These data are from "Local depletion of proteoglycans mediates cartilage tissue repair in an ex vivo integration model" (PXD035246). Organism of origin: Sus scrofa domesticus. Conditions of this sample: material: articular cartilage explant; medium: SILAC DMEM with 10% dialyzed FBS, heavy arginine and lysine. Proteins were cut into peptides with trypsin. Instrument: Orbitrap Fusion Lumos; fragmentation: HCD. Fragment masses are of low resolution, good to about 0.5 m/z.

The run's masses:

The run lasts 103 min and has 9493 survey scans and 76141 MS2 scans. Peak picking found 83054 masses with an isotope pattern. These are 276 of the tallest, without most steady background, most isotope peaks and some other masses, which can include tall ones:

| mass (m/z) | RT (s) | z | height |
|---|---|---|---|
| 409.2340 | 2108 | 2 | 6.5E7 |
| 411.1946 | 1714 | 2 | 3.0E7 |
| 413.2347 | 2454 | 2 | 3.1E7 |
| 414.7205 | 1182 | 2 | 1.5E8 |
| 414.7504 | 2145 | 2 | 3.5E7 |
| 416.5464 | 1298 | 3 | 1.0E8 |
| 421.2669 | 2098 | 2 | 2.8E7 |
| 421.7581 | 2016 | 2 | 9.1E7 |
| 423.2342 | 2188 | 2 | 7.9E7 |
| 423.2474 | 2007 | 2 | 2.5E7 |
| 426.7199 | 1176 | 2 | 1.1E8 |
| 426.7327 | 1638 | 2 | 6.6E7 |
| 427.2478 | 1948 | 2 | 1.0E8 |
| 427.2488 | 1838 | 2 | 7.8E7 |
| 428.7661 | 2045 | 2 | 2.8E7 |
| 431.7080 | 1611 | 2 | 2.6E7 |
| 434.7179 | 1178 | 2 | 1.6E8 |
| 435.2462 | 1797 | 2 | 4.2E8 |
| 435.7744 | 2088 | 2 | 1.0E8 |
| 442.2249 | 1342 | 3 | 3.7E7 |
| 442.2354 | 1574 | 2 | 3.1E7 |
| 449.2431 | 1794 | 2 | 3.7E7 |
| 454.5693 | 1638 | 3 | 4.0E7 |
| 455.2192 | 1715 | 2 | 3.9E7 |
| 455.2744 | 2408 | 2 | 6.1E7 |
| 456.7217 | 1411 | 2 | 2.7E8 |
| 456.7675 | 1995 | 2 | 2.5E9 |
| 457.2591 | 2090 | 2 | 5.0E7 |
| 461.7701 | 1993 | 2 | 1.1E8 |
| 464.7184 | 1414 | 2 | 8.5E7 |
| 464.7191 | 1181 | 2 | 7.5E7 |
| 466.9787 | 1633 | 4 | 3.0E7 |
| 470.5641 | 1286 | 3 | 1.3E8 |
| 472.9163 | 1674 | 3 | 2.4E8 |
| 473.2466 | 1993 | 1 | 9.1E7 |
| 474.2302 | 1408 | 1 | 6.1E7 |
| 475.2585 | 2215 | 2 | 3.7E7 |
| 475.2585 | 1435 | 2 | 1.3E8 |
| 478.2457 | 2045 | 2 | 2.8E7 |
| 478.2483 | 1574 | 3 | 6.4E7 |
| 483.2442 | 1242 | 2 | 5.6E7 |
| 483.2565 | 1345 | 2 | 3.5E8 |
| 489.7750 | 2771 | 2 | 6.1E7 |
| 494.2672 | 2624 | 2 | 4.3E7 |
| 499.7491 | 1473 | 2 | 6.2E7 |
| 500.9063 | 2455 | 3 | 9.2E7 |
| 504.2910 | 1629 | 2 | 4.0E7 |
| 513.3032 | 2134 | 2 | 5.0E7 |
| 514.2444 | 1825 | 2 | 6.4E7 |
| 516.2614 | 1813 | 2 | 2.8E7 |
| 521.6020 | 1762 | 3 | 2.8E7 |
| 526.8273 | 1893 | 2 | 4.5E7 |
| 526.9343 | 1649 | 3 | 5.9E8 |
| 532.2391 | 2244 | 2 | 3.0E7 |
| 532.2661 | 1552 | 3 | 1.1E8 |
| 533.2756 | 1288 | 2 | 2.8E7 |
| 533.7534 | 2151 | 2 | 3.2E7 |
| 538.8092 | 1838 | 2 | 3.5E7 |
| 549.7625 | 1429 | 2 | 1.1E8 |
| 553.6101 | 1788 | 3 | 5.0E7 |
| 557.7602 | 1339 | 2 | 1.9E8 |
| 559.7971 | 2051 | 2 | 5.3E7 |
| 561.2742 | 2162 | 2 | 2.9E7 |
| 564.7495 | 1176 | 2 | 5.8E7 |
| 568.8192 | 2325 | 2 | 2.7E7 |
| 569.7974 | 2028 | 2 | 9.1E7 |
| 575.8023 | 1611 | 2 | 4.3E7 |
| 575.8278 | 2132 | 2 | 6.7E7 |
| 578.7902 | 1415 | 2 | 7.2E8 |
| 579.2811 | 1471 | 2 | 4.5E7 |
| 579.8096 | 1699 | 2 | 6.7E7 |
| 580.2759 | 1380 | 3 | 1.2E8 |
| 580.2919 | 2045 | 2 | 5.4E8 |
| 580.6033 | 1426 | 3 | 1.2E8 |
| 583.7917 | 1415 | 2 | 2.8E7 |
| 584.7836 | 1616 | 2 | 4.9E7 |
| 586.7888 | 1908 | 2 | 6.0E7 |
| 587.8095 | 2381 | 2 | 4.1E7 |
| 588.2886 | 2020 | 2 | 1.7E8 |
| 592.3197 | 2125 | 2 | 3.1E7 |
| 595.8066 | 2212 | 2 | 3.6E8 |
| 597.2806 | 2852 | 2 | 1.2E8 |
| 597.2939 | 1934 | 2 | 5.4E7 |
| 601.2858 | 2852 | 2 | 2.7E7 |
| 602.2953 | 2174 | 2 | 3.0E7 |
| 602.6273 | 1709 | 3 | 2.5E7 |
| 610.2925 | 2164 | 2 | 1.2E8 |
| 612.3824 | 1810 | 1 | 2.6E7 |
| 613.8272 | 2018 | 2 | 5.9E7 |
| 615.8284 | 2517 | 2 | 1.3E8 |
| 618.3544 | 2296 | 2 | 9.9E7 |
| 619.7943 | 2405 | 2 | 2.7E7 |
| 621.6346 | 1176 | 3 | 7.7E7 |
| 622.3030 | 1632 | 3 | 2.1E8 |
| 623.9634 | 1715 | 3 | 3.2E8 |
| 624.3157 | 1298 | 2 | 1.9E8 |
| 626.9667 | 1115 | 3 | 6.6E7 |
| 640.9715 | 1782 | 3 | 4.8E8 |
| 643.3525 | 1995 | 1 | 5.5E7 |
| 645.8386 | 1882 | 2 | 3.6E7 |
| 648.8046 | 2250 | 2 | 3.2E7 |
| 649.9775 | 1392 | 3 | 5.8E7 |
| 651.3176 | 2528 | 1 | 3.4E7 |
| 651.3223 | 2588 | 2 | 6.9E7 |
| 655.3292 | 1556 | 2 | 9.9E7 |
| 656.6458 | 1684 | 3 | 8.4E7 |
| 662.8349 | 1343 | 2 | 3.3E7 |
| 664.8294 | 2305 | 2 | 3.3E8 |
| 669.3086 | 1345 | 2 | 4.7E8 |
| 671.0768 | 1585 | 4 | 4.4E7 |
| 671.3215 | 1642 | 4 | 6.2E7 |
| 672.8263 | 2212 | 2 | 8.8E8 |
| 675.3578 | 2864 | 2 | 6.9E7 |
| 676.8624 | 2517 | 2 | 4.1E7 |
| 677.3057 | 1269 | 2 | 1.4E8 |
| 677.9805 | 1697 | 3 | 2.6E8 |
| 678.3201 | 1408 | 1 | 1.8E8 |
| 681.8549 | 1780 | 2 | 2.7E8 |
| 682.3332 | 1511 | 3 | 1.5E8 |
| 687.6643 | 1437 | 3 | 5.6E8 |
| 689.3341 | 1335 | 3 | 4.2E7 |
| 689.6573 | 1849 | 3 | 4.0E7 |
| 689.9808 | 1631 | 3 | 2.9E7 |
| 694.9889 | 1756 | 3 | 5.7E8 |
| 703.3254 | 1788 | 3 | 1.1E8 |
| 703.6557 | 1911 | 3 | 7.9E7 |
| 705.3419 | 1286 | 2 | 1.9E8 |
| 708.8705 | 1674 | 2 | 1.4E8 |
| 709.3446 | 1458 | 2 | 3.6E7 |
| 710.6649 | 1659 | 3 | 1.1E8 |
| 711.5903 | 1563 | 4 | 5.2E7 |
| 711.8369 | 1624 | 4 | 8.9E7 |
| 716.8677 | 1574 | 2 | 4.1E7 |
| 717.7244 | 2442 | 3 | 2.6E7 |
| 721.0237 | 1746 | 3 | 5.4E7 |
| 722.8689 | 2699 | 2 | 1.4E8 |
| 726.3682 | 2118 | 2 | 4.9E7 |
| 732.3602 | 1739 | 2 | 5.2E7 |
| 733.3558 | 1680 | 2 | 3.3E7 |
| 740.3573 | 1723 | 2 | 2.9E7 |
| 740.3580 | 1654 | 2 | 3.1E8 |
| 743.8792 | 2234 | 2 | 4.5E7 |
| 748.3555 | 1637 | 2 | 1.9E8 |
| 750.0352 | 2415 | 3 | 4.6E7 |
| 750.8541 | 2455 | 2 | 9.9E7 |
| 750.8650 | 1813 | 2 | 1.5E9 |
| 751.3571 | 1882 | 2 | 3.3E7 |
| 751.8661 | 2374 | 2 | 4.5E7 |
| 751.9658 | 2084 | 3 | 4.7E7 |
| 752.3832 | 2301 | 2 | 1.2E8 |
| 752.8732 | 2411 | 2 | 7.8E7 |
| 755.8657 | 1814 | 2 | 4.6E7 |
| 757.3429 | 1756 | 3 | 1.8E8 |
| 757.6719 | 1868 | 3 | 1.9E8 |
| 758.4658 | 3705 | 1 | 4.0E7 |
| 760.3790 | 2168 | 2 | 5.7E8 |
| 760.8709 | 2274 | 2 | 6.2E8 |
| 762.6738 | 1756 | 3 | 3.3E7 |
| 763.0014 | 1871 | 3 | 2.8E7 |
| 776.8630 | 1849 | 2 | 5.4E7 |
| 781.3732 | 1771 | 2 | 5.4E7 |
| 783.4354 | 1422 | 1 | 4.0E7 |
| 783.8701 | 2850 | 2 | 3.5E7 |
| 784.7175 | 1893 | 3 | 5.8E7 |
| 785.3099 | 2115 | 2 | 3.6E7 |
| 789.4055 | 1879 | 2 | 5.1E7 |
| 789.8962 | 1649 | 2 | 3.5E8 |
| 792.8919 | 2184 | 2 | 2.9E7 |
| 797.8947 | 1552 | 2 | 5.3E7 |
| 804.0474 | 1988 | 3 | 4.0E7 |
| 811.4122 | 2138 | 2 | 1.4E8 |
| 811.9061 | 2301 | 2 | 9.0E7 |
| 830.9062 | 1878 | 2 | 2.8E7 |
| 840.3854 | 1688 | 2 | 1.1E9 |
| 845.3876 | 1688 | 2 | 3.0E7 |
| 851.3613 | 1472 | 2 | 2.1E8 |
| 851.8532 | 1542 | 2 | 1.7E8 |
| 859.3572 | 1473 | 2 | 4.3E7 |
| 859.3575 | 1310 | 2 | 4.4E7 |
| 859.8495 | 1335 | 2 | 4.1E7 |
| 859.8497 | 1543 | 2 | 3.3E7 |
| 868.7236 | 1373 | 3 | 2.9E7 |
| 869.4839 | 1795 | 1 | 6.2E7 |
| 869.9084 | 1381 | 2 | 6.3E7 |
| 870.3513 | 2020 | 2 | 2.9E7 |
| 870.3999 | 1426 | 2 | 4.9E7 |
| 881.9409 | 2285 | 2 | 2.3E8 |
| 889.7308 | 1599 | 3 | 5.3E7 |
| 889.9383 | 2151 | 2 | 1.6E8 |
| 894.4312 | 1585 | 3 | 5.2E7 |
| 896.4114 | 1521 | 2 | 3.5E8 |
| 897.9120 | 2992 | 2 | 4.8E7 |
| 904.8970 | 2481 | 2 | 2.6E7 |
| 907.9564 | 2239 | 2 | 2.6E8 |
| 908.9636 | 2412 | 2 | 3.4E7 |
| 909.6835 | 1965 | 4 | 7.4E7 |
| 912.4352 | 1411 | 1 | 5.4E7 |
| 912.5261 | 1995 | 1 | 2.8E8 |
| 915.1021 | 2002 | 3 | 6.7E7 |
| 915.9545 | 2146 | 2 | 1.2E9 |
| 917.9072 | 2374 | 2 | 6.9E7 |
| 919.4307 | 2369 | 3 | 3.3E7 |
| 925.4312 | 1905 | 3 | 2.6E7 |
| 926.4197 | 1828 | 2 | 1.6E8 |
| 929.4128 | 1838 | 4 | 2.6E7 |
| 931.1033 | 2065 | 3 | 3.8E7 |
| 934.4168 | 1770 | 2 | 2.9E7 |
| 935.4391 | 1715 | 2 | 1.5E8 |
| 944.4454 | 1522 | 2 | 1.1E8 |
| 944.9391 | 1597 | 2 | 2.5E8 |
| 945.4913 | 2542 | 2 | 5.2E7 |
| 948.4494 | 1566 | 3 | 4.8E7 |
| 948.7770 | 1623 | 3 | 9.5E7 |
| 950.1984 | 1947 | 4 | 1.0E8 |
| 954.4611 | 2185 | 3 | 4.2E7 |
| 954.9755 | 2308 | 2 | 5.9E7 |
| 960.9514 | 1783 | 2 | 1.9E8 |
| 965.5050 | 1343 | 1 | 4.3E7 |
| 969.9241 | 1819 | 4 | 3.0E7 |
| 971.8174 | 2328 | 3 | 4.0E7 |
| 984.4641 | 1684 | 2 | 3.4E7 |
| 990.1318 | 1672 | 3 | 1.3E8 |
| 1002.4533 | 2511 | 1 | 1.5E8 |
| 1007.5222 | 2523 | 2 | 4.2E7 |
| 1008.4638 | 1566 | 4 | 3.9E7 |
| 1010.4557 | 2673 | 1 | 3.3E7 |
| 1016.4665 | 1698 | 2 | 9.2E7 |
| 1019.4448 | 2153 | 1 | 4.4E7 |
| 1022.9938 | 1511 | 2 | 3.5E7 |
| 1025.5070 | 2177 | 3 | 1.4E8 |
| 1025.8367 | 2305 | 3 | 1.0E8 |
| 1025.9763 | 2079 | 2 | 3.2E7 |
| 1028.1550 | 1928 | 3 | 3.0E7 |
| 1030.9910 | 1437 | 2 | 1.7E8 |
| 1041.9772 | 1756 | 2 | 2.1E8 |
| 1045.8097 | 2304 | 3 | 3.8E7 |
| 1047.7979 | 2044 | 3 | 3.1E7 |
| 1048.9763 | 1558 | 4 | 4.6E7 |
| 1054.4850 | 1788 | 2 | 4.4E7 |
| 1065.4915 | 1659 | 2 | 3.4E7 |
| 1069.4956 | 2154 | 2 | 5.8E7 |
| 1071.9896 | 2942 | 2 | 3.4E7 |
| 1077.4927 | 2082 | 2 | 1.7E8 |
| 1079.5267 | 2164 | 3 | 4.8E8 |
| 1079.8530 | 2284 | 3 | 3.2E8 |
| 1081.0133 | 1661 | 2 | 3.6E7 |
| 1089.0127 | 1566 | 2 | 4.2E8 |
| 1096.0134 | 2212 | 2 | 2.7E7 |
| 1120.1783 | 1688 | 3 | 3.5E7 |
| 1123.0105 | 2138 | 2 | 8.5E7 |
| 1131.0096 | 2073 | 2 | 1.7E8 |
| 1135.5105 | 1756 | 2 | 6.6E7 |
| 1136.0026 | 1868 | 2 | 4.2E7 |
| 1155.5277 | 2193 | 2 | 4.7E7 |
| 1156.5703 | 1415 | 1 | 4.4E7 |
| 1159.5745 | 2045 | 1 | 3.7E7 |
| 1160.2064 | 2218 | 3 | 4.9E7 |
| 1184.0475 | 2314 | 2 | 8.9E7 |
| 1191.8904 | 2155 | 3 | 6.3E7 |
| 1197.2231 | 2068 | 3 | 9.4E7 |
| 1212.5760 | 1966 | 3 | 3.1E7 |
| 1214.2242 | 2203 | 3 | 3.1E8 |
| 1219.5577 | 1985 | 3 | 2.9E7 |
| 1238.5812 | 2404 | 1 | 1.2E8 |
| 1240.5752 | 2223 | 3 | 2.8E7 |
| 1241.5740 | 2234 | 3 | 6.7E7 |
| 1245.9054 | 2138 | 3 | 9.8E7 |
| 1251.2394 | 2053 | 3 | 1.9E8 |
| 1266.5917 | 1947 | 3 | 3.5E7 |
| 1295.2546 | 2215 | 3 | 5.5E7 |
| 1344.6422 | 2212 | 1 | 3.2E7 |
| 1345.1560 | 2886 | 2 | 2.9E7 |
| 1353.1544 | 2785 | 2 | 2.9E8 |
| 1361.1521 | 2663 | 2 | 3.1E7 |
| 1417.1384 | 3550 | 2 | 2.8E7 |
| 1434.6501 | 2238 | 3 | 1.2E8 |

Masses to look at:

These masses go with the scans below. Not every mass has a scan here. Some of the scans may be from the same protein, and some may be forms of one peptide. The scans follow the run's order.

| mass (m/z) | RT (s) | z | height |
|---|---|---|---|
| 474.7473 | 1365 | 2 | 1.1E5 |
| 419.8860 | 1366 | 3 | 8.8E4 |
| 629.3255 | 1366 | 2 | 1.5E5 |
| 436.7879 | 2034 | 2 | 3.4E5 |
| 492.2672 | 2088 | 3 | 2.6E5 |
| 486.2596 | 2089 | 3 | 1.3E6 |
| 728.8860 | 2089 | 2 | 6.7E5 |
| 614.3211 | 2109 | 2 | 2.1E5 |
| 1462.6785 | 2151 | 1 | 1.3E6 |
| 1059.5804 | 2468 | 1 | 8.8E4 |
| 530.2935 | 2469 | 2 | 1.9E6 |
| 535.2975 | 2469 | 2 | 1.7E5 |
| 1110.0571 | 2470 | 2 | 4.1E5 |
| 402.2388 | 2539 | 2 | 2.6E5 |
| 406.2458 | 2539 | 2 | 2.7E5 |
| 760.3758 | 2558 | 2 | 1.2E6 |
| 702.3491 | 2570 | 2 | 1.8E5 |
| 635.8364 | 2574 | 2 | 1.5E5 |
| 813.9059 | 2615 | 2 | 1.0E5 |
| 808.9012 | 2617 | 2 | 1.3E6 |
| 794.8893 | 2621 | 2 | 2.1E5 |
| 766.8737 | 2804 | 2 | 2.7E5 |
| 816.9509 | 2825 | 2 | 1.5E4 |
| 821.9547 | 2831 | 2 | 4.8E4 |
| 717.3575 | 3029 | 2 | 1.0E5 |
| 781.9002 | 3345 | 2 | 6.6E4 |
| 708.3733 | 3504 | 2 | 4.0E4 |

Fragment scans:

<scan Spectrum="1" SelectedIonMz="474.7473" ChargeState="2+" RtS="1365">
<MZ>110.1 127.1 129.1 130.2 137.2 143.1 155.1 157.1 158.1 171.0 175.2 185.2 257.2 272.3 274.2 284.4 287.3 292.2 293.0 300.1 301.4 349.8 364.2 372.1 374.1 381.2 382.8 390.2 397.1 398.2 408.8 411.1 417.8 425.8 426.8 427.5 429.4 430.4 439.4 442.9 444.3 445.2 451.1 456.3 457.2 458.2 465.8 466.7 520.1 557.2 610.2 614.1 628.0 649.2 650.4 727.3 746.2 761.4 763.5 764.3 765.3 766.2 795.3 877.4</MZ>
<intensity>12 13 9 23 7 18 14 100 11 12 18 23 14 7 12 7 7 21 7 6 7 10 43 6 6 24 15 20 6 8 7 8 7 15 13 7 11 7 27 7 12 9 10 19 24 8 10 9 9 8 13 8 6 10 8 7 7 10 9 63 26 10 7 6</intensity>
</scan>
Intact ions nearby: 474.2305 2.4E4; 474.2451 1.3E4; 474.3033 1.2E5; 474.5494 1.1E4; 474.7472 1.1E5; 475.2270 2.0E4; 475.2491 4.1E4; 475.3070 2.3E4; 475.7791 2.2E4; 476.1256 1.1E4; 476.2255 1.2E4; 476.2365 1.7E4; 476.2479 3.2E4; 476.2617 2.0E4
Proposed peptide: ALDEEVHK(+8)
Confidence: secure
Ions assigned: 157.1 = a2, 764.3 = y6, 439.4 = y7 2+, 765.3 = y6 iso1, 185.2 = b2, 292.2 = y2, 382.8 = y6 2+, 155.1 = y1, 274.2 = y2-H2O, 110.1 = immonium H, 649.2 = y5, 465.8 = precursor-H2O 2+, 520.1 = y4, 411.1 = b4-H2O, 137.2 = y1-H2O, 272.3 = a3, 300.1 = b3, 877.4 = y7

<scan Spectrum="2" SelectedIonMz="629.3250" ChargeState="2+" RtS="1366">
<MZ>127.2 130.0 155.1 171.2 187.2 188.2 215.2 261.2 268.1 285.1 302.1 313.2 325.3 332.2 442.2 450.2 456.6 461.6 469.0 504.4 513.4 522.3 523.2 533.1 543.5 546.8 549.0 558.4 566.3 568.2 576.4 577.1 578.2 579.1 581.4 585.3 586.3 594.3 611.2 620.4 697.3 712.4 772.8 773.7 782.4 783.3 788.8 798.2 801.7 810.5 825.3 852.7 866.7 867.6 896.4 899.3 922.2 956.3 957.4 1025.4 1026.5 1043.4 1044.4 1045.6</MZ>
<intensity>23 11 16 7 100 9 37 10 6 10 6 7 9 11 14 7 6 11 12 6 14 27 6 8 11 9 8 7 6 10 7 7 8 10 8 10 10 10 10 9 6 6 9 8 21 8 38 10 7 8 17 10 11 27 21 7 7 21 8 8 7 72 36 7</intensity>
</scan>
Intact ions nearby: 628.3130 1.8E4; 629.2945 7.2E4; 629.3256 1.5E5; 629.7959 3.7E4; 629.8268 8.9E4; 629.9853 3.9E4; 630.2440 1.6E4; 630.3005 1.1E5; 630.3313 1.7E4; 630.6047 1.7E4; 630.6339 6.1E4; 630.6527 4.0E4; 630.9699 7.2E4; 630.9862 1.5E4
Proposed peptide: TLSGTTEVHANK
Confidence: secure
Ions assigned: 187.2 = a2, 1043.4 = y10, 215.2 = b2, 1044.4 = y10 iso1, 522.3 = y10 2+, 956.3 = y9, 442.2 = b5-H2O, 469.0 = y4, 332.2 = y3, 130.0 = y1-NH3, 798.2 = y7, 568.2 = y5, 261.2 = y2, 620.4 = precursor-H2O 2+, 957.4 = y9 iso1, 1025.4 = y10-H2O, 533.1 = a6, 899.3 = y8, 450.2 = y8 2+, 697.3 = y6, 302.1 = b3

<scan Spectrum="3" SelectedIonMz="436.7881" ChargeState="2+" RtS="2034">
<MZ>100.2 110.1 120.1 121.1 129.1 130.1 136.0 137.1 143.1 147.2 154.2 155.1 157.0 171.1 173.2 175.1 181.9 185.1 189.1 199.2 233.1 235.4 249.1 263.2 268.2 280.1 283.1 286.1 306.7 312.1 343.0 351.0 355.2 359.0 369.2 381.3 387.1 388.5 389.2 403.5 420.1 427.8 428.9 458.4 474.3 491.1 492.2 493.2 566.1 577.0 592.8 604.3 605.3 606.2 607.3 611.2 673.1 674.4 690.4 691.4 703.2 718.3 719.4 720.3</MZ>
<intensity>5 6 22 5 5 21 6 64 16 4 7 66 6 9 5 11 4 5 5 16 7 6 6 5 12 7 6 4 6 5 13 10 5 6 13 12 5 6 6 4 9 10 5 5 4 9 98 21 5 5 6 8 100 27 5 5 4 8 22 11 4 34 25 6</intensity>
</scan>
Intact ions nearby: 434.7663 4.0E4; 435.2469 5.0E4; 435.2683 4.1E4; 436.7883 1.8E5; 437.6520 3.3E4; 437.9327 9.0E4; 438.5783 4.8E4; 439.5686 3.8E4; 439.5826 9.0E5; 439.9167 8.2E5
Proposed peptide: R(+10)LPDLIK(+8)
Confidence: secure
Ions assigned: 605.3 = b5, 492.2 = b4, 155.1 = y1, 137.1 = y1-H2O, 718.3 = b6, 606.2 = b5 iso1, 493.2 = b4 iso1, 381.3 = y3, 268.2 = y2, 427.8 = precursor-H2O 2+, 280.1 = b2, 263.2 = b2-NH3, 474.3 = b4-H2O

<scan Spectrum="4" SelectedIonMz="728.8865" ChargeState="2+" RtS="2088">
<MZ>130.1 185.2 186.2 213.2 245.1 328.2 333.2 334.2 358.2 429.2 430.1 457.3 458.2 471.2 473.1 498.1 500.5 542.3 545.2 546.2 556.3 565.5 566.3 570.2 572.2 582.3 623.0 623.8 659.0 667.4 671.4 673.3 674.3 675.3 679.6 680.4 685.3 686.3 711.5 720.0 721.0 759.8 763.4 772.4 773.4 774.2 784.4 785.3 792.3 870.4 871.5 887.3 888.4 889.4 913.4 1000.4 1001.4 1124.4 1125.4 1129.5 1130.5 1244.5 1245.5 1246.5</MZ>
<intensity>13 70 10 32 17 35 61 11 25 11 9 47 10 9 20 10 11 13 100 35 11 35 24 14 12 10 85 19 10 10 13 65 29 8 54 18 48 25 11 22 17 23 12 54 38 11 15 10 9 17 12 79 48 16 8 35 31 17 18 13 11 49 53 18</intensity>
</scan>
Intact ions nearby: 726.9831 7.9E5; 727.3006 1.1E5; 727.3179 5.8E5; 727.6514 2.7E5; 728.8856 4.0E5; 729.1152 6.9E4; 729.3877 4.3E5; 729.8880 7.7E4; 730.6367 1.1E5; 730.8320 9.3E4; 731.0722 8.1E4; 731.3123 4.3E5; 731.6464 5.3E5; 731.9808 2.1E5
Proposed peptide: VIDELDVKPDGTR
Confidence: secure
Ions assigned: 545.2 = y5, 623.0 = y11 2+, 887.3 = y8, 185.2 = a2, 673.3 = y6, 333.2 = y3, 679.6 = y12 2+, 772.4 = y7, 1244.5 = y11, 888.4 = y8 iso1, 685.3 = b6, 457.3 = b4, 565.5 = y10 2+, 1000.4 = y9, 546.2 = y5 iso1, 328.2 = b3, 213.2 = b2, 674.3 = y6 iso1, 686.3 = b6 iso1, 720.0 = precursor-H2O 2+, 1124.4 = b10, 870.4 = y8-NH3, 784.4 = b7, 570.2 = b5, 542.3 = a5, 1129.5 = y10, 1130.5 = y10 iso1, 429.2 = a4, 458.2 = b4 iso1

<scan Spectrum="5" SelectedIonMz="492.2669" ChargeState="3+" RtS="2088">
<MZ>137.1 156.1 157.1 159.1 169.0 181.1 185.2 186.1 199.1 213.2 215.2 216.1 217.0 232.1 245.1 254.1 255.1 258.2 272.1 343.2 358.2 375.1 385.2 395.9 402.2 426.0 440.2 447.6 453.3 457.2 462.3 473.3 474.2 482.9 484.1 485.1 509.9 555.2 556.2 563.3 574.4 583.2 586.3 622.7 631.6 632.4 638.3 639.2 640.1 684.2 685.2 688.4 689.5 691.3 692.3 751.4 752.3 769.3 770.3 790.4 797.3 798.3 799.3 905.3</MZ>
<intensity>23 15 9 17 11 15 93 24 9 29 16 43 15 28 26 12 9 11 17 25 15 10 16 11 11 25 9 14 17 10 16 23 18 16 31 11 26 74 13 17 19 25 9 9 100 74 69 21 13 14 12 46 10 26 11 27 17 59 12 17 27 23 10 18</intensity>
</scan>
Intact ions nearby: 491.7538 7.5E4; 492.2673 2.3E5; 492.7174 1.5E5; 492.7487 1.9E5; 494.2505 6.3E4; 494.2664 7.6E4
Relative to scan 4, the neutral mass is about 18.02 Da heavier. Shared peaks include that scan's b2 and b4. Shifted by that mass, divided by the ion's charge: that scan's y6 to 691.3, y7 to 790.4, y10 2+ to 574.4, y11 2+ to 631.6, y12 2+ to 688.4.
Proposed peptide: VIDELDVK(+8)PDGTR(+10)
Confidence: secure
Ions assigned: 631.6 = y11 2+, 185.2 = y1 or a2, 555.2 = y5, 688.4 = y12 2+, 213.2 = b2, 691.3 = y6, 343.2 = y3, 574.4 = y10 2+, 453.3 = y8 2+, 790.4 = y7, 556.2 = y5 iso1, 692.3 = y6 iso1, 395.9 = y7 2+, 457.2 = b4

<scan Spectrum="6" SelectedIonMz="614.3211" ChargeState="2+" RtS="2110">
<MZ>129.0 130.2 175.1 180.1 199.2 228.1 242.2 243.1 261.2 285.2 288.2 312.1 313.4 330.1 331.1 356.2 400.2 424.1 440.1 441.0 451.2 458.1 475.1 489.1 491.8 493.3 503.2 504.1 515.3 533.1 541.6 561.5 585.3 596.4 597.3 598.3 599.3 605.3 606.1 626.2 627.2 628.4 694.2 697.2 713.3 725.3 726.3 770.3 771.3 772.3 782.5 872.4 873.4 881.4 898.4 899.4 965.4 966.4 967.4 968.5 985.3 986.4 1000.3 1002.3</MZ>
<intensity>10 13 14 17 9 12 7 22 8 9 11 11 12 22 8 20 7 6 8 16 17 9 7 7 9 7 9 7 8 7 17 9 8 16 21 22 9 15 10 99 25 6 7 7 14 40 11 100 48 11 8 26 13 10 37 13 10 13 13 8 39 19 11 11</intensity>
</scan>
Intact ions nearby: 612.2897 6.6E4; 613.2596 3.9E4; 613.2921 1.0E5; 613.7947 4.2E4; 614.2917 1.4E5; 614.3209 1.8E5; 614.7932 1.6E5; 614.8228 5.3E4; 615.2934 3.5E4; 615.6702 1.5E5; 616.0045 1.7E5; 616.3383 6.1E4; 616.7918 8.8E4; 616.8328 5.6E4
Proposed peptide: LNQFVPEAGSR(+10)
Confidence: secure
Ions assigned: 626.2 = y6, 725.3 = y7, 872.4 = y8, 627.2 = y6 iso1, 356.2 = b3, 605.3 = precursor-H2O 2+, 873.4 = y8 iso1, 228.1 = b2, 726.3 = y7 iso1, 1000.3 = y9, 312.1 = y3-NH3, 881.4 = b8-H2O, 503.2 = b4, 585.3 = b5-NH3, 400.2 = y4, 475.1 = a4

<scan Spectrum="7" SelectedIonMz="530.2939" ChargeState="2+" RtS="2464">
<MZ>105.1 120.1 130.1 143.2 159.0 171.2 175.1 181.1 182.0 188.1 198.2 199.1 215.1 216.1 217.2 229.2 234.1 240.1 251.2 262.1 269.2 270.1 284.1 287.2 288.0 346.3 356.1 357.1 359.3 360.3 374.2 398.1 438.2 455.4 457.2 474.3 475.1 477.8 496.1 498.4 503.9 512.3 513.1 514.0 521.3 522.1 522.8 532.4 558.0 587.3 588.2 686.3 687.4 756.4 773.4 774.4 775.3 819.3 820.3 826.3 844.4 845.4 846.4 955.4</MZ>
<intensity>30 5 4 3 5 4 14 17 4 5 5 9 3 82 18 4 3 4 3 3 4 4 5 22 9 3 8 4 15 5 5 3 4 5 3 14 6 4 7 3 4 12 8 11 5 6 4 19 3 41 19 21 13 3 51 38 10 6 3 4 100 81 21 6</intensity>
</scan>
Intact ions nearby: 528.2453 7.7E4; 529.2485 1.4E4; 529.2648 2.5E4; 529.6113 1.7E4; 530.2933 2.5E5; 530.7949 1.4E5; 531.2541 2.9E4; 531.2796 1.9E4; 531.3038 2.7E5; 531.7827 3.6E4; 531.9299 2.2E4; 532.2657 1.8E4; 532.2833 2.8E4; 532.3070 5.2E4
Proposed peptide: SQASVLDAIR
Confidence: secure
Ions assigned: 844.4 = y8, 216.1 = b2, 773.4 = y7, 587.3 = y5, 287.2 = b3, 686.3 = y6, 588.2 = y5 iso1, 359.3 = y3, 175.1 = y1, 474.3 = y4, 199.1 = b2-NH3, 356.1 = b4-H2O, 188.1 = a2, 198.2 = b2-H2O, 374.2 = b4, 360.3 = y3 iso1, 270.1 = b3-NH3, 269.2 = b3-H2O, 756.4 = y7-NH3, 346.3 = a4, 457.2 = y4-NH3

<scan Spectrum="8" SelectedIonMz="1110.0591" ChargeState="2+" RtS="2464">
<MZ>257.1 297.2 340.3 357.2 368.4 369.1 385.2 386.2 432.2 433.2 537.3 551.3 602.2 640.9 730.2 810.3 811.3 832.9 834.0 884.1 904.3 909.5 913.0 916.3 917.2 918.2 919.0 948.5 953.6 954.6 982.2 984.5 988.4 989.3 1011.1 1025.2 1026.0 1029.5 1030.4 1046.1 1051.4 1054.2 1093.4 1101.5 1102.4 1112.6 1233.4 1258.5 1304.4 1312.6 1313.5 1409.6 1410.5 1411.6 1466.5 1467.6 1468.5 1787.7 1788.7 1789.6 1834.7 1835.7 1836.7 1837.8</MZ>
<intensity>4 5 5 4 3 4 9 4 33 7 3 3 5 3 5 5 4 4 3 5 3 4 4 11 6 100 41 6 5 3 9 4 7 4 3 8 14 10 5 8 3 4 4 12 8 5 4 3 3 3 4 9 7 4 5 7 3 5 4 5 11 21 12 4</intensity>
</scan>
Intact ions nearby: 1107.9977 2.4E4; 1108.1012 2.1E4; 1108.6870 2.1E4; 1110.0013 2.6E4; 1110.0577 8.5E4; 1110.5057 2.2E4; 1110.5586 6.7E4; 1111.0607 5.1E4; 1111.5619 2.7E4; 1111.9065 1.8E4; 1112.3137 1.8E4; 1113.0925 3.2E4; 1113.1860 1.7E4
Proposed peptide: GAQGAP(ox)GPTGPP(ox)GLIGEQGIP(ox)GSR
Confidence: favoured
Ions assigned: 918.2 = y19 2+, 432.2 = y4, 916.3 = y9, 1834.7 = y19, 1029.5 = y10, 982.2 = y21 2+, 385.2 = b5, 1409.6 = y14, 1046.1 = y22 2+, 1410.5 = y14 iso1, 433.2 = y4 iso1, 917.2 = y9 iso1, 1466.5 = y15, 602.2 = y6, 1787.7 = b20, 297.2 = b4-NH3, 1030.4 = y10 iso1, 953.6 = y20 2+, 810.3 = b10, 730.2 = y7, 357.2 = a5, 832.9 = y17 2+, 1788.7 = b20 iso1, 257.1 = b3, 537.3 = b7-H2O, 1312.6 = y13

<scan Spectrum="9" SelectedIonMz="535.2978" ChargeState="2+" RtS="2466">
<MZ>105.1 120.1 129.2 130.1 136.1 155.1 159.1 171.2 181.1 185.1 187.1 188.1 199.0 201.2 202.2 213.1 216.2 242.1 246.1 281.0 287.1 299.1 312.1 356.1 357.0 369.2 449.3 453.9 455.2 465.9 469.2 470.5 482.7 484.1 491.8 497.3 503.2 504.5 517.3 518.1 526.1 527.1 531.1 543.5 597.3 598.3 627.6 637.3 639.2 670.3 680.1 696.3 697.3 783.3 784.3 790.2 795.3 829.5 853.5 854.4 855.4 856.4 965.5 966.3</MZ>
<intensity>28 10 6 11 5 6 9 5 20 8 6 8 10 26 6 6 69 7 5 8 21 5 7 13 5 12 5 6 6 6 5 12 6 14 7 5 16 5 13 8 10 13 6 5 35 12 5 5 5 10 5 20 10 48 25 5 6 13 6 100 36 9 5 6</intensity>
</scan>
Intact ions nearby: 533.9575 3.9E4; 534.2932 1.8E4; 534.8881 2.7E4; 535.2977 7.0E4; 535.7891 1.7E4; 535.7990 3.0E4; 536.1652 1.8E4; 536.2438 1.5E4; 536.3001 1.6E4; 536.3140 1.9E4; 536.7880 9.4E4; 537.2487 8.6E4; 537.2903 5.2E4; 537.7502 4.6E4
Against scan 7, the neutral mass is about 10.01 Da heavier. The peaks in common include scan 7's b2 and b3. Shifted by that mass: that scan's y1 to 185.1, y3 to 369.2, y4 to 484.1, y5 to 597.3, y6 to 696.3.
Proposed peptide: SQASVLDAIR(+10)
Confidence: secure
Ions assigned: 854.4 = y8, 216.2 = b2, 783.3 = y7, 855.4 = y8 iso1, 597.3 = y5, 784.3 = y7 iso1, 287.1 = b3, 696.3 = y6, 484.1 = y4, 356.1 = b4-H2O, 527.1 = precursor-NH3 2+, 369.2 = y3, 598.3 = y5 iso1, 697.3 = y6 iso1, 199.0 = b2-NH3, 526.1 = precursor-H2O 2+, 185.1 = y1, 281.0 = y2-NH3, 188.1 = a2, 491.8 = y9 2+, 455.2 = b5-H2O, 965.5 = y9-NH3, 299.1 = y5 2+

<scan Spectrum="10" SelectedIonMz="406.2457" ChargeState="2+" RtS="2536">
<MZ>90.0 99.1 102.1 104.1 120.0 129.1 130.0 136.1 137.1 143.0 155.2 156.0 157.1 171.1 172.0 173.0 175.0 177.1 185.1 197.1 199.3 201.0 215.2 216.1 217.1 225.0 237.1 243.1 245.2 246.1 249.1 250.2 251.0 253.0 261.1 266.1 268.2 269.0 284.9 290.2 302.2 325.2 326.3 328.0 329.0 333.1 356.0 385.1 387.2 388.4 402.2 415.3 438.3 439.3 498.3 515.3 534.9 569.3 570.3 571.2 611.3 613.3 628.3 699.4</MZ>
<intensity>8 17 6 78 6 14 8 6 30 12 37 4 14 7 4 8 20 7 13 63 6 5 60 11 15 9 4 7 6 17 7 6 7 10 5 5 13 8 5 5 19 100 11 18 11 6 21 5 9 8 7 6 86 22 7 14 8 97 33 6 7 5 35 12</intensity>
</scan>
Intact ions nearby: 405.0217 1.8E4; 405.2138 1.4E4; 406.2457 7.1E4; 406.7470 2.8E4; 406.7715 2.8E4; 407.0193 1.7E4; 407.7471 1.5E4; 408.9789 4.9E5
Proposed peptide: EIMLGLK(+8)
Confidence: secure
Ions assigned: 325.2 = y3, 569.3 = y5, 438.3 = y4, 104.1 = immonium M, 215.2 = a2, 155.2 = y1, 570.3 = y5 iso1, 137.1 = y1-H2O, 439.3 = y4 iso1, 268.2 = y2, 225.0 = b2-H2O, 243.1 = b2, 102.1 = a1

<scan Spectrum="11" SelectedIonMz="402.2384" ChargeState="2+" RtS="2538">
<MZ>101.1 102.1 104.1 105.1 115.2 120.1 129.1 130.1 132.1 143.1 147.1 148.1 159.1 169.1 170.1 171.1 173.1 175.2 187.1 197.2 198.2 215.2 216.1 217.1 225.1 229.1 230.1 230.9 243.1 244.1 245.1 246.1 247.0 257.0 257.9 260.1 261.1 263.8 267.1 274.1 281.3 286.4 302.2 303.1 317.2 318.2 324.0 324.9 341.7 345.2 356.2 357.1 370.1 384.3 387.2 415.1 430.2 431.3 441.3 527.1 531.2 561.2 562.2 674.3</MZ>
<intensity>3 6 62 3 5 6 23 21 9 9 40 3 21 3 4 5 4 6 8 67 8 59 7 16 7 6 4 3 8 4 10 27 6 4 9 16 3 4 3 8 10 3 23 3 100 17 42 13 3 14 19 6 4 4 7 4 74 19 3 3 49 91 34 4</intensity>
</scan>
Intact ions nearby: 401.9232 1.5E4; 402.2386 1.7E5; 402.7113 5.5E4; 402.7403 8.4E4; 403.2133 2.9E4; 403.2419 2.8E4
Compared with scan 10, the neutral mass is about 8.01 Da lighter. The peaks in common include that scan's b2. Shifted by that mass: that scan's y1 to 147.1, y2 to 260.1, y3 to 317.2, y4 to 430.2, y5 to 561.2.
Proposed peptide: EIMLGLK
Confidence: secure
Ions assigned: 317.2 = y3, 561.2 = y5, 430.2 = y4, 104.1 = immonium M, 215.2 = a2, 147.1 = y1, 562.2 = y5 iso1, 356.2 = b3-H2O, 431.3 = y4 iso1, 260.1 = y2, 281.3 = y5 2+, 243.1 = b2, 225.1 = b2-H2O, 102.1 = a1, 674.3 = y6

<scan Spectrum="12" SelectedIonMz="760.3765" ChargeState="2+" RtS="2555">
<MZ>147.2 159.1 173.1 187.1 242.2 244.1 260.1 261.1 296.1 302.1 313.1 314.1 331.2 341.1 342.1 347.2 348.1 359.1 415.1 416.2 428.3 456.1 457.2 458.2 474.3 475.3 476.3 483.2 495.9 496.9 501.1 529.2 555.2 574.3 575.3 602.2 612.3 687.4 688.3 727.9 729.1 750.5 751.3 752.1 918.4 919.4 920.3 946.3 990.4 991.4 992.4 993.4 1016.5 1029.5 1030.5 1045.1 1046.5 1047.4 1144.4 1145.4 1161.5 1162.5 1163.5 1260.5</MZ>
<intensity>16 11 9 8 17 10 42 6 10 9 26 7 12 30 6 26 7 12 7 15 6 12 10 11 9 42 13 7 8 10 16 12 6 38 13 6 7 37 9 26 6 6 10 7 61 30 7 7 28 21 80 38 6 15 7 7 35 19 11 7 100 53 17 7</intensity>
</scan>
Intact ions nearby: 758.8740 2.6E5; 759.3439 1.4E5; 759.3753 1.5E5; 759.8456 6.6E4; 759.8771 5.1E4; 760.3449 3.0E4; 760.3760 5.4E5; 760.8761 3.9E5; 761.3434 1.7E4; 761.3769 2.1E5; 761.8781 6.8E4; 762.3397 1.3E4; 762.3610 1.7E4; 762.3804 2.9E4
Proposed peptide: GDSVDQC(cam)ALVQSIK
Confidence: secure
Ions assigned: 1161.5 = y10, 918.4 = y8, 1162.5 = y10 iso1, 475.3 = y4, 260.1 = y2, 574.3 = y5, 687.4 = y6, 1046.5 = y9, 341.1 = b4-H2O, 919.4 = y8 iso1, 347.2 = y3, 1047.4 = y9 iso1, 242.2 = y2-H2O, 147.2 = y1, 1029.5 = y9-NH3, 476.3 = y4 iso1, 575.3 = y5 iso1, 331.2 = a4, 359.1 = b4, 456.1 = b5-H2O, 458.2 = y4-NH3, 751.3 = precursor-H2O 2+, 474.3 = b5, 688.3 = y6 iso1, 173.1 = b2, 1030.5 = y9-NH3 iso1, 946.3 = b9, 1260.5 = b12, 602.2 = b6

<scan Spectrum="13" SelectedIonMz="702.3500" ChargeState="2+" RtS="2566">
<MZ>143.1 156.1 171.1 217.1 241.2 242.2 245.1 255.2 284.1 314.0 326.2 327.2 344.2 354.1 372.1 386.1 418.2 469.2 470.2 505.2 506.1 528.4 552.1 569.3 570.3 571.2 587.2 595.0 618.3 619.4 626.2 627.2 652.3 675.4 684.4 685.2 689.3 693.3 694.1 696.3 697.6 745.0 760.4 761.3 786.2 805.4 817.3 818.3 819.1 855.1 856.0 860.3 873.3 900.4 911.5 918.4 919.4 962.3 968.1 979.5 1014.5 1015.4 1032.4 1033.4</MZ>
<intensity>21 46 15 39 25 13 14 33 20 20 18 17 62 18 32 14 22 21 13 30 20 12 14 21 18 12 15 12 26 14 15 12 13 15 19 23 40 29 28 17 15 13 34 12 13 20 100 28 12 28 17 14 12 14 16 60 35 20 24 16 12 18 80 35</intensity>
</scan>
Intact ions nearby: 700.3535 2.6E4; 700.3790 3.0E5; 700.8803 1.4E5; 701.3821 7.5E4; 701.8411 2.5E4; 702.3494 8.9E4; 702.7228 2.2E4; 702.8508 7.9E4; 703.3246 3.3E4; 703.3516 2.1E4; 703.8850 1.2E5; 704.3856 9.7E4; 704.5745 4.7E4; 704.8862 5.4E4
Proposed peptide: GGSGLNTGAALSYVH
Confidence: secure
Ions assigned: 817.3 = y8, 1032.4 = y10, 344.2 = a5, 918.4 = y9, 156.1 = y1, 689.3 = y6, 1033.4 = y10 iso1, 919.4 = y9 iso1, 760.4 = y7, 255.2 = y2, 372.1 = b5, 505.2 = y4, 693.3 = precursor-H2O 2+, 818.3 = y8 iso1, 618.3 = y5, 241.2 = b4-H2O, 418.2 = y3, 569.3 = b7-H2O, 469.2 = b6-NH3, 354.1 = b5-H2O, 587.2 = b7, 619.4 = y5 iso1, 786.2 = b10, 761.3 = y7 iso1, 1014.5 = y10-H2O

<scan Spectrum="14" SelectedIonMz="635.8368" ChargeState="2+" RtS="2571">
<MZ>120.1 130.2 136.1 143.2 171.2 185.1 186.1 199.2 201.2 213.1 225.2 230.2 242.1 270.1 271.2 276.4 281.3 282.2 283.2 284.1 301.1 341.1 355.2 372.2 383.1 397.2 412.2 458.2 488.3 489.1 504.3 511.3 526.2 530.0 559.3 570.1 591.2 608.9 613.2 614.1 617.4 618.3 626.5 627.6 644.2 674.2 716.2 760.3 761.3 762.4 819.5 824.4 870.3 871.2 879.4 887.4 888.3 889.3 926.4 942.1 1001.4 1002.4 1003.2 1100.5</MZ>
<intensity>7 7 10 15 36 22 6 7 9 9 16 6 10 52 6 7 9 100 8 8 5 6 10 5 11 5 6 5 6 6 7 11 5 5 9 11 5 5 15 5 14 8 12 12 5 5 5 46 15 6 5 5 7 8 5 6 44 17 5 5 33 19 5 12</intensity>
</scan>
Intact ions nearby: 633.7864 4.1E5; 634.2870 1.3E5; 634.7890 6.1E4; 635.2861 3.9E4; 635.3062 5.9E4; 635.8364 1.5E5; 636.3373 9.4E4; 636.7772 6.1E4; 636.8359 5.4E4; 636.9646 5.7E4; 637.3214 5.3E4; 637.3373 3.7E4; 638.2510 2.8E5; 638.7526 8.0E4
Proposed peptide: VAVIQFSEDPR(+10)
Confidence: secure
Ions assigned: 282.2 = y2, 270.1 = b3, 760.3 = y6, 888.3 = y7, 171.2 = b2, 1001.4 = y8, 185.1 = y1, 1002.4 = y8 iso1, 889.3 = y7 iso1, 761.3 = y6 iso1, 143.2 = a2, 613.2 = y5, 1100.5 = y9, 383.1 = b4, 511.3 = b5, 355.2 = a4, 242.1 = a3, 871.2 = y7-NH3, 120.1 = immonium F, 870.3 = y7-H2O, 614.1 = y5 iso1, 526.2 = y4, 397.2 = y3

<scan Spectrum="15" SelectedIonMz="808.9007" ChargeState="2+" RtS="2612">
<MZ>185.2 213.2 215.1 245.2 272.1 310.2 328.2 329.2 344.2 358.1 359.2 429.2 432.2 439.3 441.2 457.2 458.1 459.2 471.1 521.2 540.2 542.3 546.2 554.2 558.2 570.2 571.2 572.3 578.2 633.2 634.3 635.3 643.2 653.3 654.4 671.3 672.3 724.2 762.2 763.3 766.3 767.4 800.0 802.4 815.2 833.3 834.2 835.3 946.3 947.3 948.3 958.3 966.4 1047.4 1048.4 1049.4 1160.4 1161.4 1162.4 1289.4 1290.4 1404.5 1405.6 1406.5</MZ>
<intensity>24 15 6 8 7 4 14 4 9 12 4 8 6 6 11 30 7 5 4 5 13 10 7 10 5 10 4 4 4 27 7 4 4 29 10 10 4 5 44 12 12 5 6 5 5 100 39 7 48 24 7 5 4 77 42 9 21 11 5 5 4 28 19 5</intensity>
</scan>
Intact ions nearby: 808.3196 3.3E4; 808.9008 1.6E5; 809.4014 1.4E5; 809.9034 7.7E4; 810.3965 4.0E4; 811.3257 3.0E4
Proposed peptide: IVDELTIAESNC(cam)PR
Confidence: secure
Ions assigned: 833.3 = y7, 1047.4 = y9, 946.3 = y8, 762.2 = y6, 1048.4 = y9 iso1, 834.2 = y7 iso1, 457.2 = b4, 653.3 = b6-H2O, 1404.5 = y12, 633.2 = y5, 947.3 = y8 iso1, 185.2 = a2, 1160.4 = y10, 1405.6 = y12 iso1, 213.2 = b2, 328.2 = b3, 763.3 = y6 iso1, 766.3 = b7-H2O, 1161.4 = y10 iso1, 542.3 = a5, 671.3 = b6, 654.4 = b6-H2O iso1, 570.2 = b5, 429.2 = a4, 272.1 = y2, 458.1 = b4 iso1, 546.2 = y4, 634.3 = y5 iso1, 432.2 = y3, 800.0 = precursor-H2O 2+, 1289.4 = y11, 815.2 = y7-H2O, 966.4 = b9-H2O, 672.3 = b6 iso1, 1290.4 = y11 iso1, 571.2 = b5 iso1, 310.2 = b3-H2O, 643.2 = a6

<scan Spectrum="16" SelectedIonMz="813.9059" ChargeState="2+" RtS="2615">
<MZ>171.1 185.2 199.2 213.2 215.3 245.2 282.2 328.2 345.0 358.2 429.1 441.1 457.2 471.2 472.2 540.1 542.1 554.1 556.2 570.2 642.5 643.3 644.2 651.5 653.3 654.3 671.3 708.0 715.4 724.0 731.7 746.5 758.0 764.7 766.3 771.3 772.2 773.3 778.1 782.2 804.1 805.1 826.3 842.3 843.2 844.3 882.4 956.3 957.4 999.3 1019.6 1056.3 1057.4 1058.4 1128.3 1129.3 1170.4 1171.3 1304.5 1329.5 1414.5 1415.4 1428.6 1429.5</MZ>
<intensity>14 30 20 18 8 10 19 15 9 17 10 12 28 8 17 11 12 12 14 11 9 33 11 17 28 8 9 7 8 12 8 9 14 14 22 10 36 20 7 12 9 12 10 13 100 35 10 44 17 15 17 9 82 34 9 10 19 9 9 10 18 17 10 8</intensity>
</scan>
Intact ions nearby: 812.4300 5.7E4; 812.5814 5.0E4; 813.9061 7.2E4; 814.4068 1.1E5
Relative to scan 15, the neutral mass is about 10.01 Da heavier. The peaks in common include that scan's b2, b3, b4, b5 and b6. Shifted by that mass: that scan's y2 to 282.2, y4 to 556.2, y5 to 643.3, y6 to 772.2, y7 to 843.2.
Proposed peptide: IVDELTIAESNC(cam)PR(+10)
Confidence: secure
Ions assigned: 843.2 = y7, 1057.4 = y9, 956.3 = y8, 772.2 = y6, 844.3 = y7 iso1, 1058.4 = y9 iso1, 643.3 = y5, 185.2 = y1 or a2, 653.3 = b6-H2O, 457.2 = b4, 766.3 = b7-H2O, 773.3 = y6 iso1, 1170.4 = y10, 282.2 = y2, 213.2 = b2, 1414.5 = y12, 957.4 = y8 iso1, 1415.4 = y12 iso1, 328.2 = b3, 556.2 = y4, 805.1 = precursor-H2O 2+, 542.1 = a5, 570.2 = b5, 644.2 = y5 iso1, 429.1 = a4, 826.3 = y7-NH3, 1171.3 = y10 iso1, 671.3 = b6, 654.3 = b6-H2O iso1, 708.0 = y12 2+

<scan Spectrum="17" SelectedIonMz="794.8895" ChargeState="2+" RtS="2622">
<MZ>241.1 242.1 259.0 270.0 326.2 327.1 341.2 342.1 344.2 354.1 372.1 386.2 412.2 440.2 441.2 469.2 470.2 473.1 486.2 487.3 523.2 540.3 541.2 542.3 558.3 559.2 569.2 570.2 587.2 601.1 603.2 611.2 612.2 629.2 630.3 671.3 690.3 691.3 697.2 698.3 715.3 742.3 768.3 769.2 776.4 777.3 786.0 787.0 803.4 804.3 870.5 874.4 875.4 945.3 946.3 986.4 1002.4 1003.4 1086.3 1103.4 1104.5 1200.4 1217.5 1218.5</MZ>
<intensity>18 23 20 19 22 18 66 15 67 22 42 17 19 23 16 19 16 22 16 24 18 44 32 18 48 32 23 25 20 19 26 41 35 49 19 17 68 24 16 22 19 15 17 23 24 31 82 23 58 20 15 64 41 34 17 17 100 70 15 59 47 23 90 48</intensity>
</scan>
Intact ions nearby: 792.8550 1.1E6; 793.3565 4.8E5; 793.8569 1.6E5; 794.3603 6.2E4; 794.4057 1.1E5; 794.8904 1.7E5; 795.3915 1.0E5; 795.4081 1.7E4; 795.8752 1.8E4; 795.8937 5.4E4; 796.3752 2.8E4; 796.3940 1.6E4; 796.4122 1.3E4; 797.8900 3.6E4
Compared with scan 13, the neutral mass is about 185.08 Da heavier. The peaks in common include that scan's b5 and b7. Moved by the same mass: that scan's y1 to 341.2 (y3 here), y2 to 440.2 (y4 here), y3 to 603.2 (y5 here), y4 to 690.3 (y6 here), y5 to 803.4 (y7 here).
Proposed peptide: GGSGLNTGAALSYVHAN
Confidence: secure
Ions assigned: 1002.4 = y10, 1217.5 = y12, 786.0 = precursor-H2O 2+, 1003.4 = y10 iso1, 690.3 = y6, 344.2 = a5, 341.2 = y3, 874.4 = y8, 1103.4 = y11, 803.4 = y7, 1218.5 = y12 iso1, 1104.5 = y11 iso1, 372.1 = b5, 875.4 = y8 iso1, 945.3 = y9, 603.2 = y5, 570.2 = b7-NH3, 691.3 = y6 iso1, 569.2 = b7-H2O, 1200.4 = y12-NH3, 440.2 = y4, 769.2 = b10-NH3, 354.1 = b5-H2O, 473.1 = y9 2+, 698.3 = b9-NH3, 587.2 = b7, 259.0 = b4, 804.3 = y7 iso1, 715.3 = b9, 469.2 = b6-NH3, 241.1 = b4-H2O, 986.4 = b12, 946.3 = y9 iso1, 768.3 = b10-H2O, 486.2 = b6, 697.2 = b9-H2O

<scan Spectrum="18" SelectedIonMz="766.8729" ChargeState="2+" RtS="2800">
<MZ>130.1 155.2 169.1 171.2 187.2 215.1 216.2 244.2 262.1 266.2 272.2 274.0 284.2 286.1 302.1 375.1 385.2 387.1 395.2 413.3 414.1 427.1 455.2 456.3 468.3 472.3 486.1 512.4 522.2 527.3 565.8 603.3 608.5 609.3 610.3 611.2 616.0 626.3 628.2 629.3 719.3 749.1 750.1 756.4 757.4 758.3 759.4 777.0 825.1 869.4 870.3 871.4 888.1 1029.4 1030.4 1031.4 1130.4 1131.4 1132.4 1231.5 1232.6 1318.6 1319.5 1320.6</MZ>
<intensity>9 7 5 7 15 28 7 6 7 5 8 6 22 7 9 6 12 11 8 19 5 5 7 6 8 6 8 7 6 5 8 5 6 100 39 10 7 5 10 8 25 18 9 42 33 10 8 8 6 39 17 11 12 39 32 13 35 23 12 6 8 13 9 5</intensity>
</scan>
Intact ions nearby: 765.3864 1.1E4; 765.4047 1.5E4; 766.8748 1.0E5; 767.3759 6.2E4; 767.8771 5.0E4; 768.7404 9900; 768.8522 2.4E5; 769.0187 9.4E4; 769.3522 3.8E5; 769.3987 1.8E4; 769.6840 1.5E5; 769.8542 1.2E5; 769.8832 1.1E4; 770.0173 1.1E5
Proposed peptide: VDSTTC(cam)LFPVEEK(+8)
Confidence: secure
Ions assigned: 609.3 = y5, 756.4 = y6, 610.3 = y5 iso1, 1029.4 = y8, 869.4 = y7, 1130.4 = y9, 1030.4 = y8 iso1, 215.1 = b2, 1131.4 = y9 iso1, 284.2 = y2, 413.3 = y3, 870.3 = y7 iso1, 187.2 = a2, 1318.6 = y11, 385.2 = b4-H2O, 1319.5 = y11 iso1, 302.1 = b3, 486.1 = b5-H2O, 395.2 = y3-H2O, 565.8 = y9 2+, 155.2 = y1, 512.4 = y4, 375.1 = a4, 274.0 = a3, 266.2 = y2-H2O

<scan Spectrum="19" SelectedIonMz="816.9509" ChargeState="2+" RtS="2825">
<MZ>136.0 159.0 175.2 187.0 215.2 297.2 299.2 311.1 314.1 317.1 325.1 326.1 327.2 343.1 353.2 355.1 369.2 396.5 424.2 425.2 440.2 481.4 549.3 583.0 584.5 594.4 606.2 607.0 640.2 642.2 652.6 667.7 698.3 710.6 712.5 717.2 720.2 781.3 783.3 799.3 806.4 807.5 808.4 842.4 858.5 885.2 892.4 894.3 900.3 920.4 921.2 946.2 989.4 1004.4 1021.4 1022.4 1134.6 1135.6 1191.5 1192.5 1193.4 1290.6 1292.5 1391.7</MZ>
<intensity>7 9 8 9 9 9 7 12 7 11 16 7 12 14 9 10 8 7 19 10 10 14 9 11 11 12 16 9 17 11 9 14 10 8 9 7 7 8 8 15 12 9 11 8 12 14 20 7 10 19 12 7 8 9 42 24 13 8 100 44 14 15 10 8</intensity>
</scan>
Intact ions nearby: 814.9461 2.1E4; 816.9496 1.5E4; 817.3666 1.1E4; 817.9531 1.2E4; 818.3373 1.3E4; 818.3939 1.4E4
Proposed peptide: GALTVGITNTVGSSISR
Confidence: secure
Ions assigned: 1191.5 = y12, 1192.5 = y12 iso1, 1021.4 = y10, 1022.4 = y10 iso1, 920.4 = y9, 424.2 = b5-H2O, 325.1 = b4-H2O, 606.2 = y6, 1290.6 = y13, 343.1 = b4, 1134.6 = y11, 806.4 = y8, 921.2 = y9 iso1, 1004.4 = y10-NH3, 549.3 = y5, 1135.6 = y11 iso1, 1391.7 = y14

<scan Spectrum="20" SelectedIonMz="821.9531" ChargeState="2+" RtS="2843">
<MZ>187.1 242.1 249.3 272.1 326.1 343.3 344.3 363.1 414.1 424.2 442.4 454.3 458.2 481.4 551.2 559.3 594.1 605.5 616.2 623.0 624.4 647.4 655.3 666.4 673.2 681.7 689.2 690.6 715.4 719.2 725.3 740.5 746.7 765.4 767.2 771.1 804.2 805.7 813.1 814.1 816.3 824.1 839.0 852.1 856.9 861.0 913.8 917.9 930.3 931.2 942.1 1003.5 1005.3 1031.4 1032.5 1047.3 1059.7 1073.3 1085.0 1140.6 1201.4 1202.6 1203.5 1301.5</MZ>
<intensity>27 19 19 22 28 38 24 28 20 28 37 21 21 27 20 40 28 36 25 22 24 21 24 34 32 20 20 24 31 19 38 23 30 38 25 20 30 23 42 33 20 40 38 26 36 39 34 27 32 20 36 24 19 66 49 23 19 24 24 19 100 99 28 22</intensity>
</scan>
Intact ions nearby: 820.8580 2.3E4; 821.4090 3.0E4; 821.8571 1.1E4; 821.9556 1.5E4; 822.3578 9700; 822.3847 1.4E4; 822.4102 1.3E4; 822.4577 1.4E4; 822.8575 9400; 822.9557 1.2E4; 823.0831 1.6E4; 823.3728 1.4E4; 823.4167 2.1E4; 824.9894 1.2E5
Compared with scan 19, the neutral mass is about 10.00 Da heavier. The peaks in common include scan 19's b4. Shifted by that mass: that scan's y5 to 559.3, y6 to 616.2, y8 to 816.3, y9 to 930.3, y10 to 1031.4.
Proposed peptide: GALTVGITNTVGSSISR(+10)
Confidence: secure
Ions assigned: 1201.4 = y12, 1031.4 = y10, 1032.5 = y10 iso1, 813.1 = precursor-H2O 2+, 559.3 = y5, 343.3 = b4, 442.4 = b5, 930.3 = y9, 715.4 = y7, 424.2 = b5-H2O, 481.4 = b6-H2O, 616.2 = y6, 272.1 = y2, 454.3 = y4-H2O, 931.2 = y9 iso1, 816.3 = y8, 414.1 = a5, 242.1 = b3

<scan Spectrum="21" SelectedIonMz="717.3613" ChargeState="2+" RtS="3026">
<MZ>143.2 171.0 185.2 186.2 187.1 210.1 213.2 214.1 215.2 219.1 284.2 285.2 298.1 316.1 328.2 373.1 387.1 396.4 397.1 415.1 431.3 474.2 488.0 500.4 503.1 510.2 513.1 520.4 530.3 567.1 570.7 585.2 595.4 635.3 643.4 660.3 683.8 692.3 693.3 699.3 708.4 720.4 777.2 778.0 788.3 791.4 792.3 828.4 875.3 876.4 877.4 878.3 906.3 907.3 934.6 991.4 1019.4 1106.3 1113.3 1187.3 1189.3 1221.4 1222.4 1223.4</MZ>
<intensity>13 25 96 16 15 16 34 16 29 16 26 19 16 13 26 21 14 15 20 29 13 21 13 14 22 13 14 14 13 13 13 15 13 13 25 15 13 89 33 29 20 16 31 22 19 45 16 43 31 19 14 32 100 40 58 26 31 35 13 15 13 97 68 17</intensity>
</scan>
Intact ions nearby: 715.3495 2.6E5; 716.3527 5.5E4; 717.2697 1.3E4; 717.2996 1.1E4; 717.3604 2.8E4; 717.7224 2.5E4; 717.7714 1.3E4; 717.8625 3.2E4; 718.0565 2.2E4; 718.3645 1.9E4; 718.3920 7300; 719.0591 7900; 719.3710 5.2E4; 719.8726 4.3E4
Proposed peptide: LVDSLDVGFDTSR(+10)
Confidence: secure
Ions assigned: 906.3 = y8, 1221.4 = y11, 185.2 = y1 or a2, 692.3 = y6, 1222.4 = y11 iso1, 791.4 = y7, 907.3 = y8 iso1, 1106.3 = y10, 213.2 = b2, 693.3 = y6 iso1, 1019.4 = y9, 415.1 = b4, 328.2 = b3, 643.4 = b6, 373.1 = y3, 397.1 = b4-H2O, 708.4 = precursor-H2O 2+, 792.3 = y7 iso1, 396.4 = y7 2+, 500.4 = a5, 387.1 = a4 or y7-H2O 2+, 635.3 = y5, 510.2 = b5-H2O or y9 2+, 488.0 = y4

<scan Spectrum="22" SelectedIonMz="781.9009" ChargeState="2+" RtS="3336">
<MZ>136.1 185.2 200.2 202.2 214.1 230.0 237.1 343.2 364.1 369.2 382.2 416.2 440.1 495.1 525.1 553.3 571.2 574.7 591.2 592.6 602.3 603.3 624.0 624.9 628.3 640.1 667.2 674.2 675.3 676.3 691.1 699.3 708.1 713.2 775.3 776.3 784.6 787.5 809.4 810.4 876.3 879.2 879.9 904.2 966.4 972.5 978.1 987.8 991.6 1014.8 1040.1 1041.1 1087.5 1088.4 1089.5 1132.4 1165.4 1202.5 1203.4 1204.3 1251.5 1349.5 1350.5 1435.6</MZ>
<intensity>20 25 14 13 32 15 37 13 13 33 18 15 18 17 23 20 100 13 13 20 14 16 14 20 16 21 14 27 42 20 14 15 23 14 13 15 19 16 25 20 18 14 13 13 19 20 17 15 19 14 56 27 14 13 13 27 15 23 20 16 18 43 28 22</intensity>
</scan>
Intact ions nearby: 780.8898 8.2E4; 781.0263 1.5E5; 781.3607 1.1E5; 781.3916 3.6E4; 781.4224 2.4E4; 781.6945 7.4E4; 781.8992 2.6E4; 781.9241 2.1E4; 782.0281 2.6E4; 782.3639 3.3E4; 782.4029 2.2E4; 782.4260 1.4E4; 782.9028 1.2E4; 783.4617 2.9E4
Proposed peptide: VNFDDYTVNLGGLK(+8)
Confidence: secure
Ions assigned: 1349.5 = y12, 675.3 = y12 2+, 214.1 = b2, 1350.5 = y12 iso1, 809.4 = y8, 1202.5 = y11, 972.5 = y9, 1203.4 = y11 iso1, 382.2 = y4, 495.1 = y5, 1087.5 = y10, 364.1 = y4-H2O, 591.2 = b5

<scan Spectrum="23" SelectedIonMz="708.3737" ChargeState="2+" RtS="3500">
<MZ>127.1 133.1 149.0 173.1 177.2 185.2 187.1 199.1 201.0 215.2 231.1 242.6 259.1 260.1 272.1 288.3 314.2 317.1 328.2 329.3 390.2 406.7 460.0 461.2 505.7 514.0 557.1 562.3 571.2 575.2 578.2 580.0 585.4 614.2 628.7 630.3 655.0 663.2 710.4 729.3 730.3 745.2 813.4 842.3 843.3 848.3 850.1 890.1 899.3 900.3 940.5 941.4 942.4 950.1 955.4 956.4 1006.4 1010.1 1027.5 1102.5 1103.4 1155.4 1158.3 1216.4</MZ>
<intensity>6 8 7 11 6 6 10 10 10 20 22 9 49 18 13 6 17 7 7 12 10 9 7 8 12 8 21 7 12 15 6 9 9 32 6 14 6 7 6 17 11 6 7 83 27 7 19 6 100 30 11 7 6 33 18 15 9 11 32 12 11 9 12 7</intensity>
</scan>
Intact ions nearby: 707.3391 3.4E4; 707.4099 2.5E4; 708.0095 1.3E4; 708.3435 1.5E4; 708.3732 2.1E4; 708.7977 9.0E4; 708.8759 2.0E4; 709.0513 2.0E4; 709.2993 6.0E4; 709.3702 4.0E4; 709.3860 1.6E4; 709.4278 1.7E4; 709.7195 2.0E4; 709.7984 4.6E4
Proposed peptide: DVVFLIDGSEGVR(+10)
Confidence: secure
Ions assigned: 842.3 = y8, 614.2 = y6, 843.3 = y8 iso1, 557.1 = y5, 215.2 = b2, 955.4 = y9, 314.2 = b3, 729.3 = y7, 1102.5 = y10, 730.3 = y7 iso1, 187.1 = a2, 461.2 = b4, 185.2 = y1

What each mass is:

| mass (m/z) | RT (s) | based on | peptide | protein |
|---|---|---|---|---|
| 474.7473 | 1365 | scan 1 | ALDEEVHK(+8) | GFPT1 |
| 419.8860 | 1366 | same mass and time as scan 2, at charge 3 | TLSGTTEVHANK | COL6A3 |
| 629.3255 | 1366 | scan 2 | TLSGTTEVHANK | COL6A3 |
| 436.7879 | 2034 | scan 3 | R(+10)LPDLIK(+8) | GFPT1 |
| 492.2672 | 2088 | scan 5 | VIDELDVK(+8)PDGTR(+10) | COL6A3 |
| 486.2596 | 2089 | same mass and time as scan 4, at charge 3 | VIDELDVKPDGTR | COL6A3 |
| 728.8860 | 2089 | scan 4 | VIDELDVKPDGTR | COL6A3 |
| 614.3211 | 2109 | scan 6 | LNQFVPEAGSR(+10) | COL6A3 |
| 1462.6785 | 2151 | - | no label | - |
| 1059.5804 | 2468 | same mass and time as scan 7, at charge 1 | SQASVLDAIR | COL6A3 |
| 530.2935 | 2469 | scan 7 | SQASVLDAIR | COL6A3 |
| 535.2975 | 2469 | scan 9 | SQASVLDAIR(+10) | COL6A3 |
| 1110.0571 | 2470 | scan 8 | GAQGAP(ox)GPTGPP(ox)GLIGEQGIP(ox)GSR (uncertain) | a variant or close relative of COL6A3, if the peptide is right |
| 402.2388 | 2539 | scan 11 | EIMLGLK | GFPT1 |
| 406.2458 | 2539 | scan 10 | EIMLGLK(+8) | GFPT1 |
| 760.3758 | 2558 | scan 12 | GDSVDQC(cam)ALVQSIK | COL6A3 |
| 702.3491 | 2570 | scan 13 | GGSGLNTGAALSYVH | COL6A3 |
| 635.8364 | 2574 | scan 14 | VAVIQFSEDPR(+10) | COL6A3 |
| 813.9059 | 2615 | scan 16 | IVDELTIAESNC(cam)PR(+10) | COL6A3 |
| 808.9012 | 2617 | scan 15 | IVDELTIAESNC(cam)PR | COL6A3 |
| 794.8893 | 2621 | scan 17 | GGSGLNTGAALSYVHAN | COL6A3 |
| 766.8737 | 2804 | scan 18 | VDSTTC(cam)LFPVEEK(+8) | GFPT1 |
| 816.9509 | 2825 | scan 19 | GALTVGITNTVGSSISR | GFPT1 |
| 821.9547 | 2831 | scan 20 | GALTVGITNTVGSSISR(+10) | GFPT1 |
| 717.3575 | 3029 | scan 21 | LVDSLDVGFDTSR(+10) | COL6A3 |
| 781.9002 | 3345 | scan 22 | VNFDDYTVNLGGLK(+8) | GFPT1 |
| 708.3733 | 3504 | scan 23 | DVVFLIDGSEGVR(+10) | COL6A3 |

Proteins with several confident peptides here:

- Scans 1, 3, 10, 11, 18, 19, 20 and 22: 6 peptides of Glutamine--fructose-6-phosphate aminotransferase [isomerizing] 1 (GFPT1, A0A8D0SAU1). These scans cover residues 68-75, 259-271, 362-375, 458-474 and 523-536 of its 704 residues.
- Scans 2, 4, 5, 6, 7, 9, 12, 13, 14, 15, 16, 17, 21 and 23: 11 peptides of Collagen alpha-3(VI) chain (COL6A3, A0A8D0XST9). These scans cover residues 625-636, 712-728, 861-873, 1028-1040, 1257-1280, 1494-1503, 1727-1737, 2370-2383 and 2427-2440 of its 3191 residues. Scan 8 may belong here too.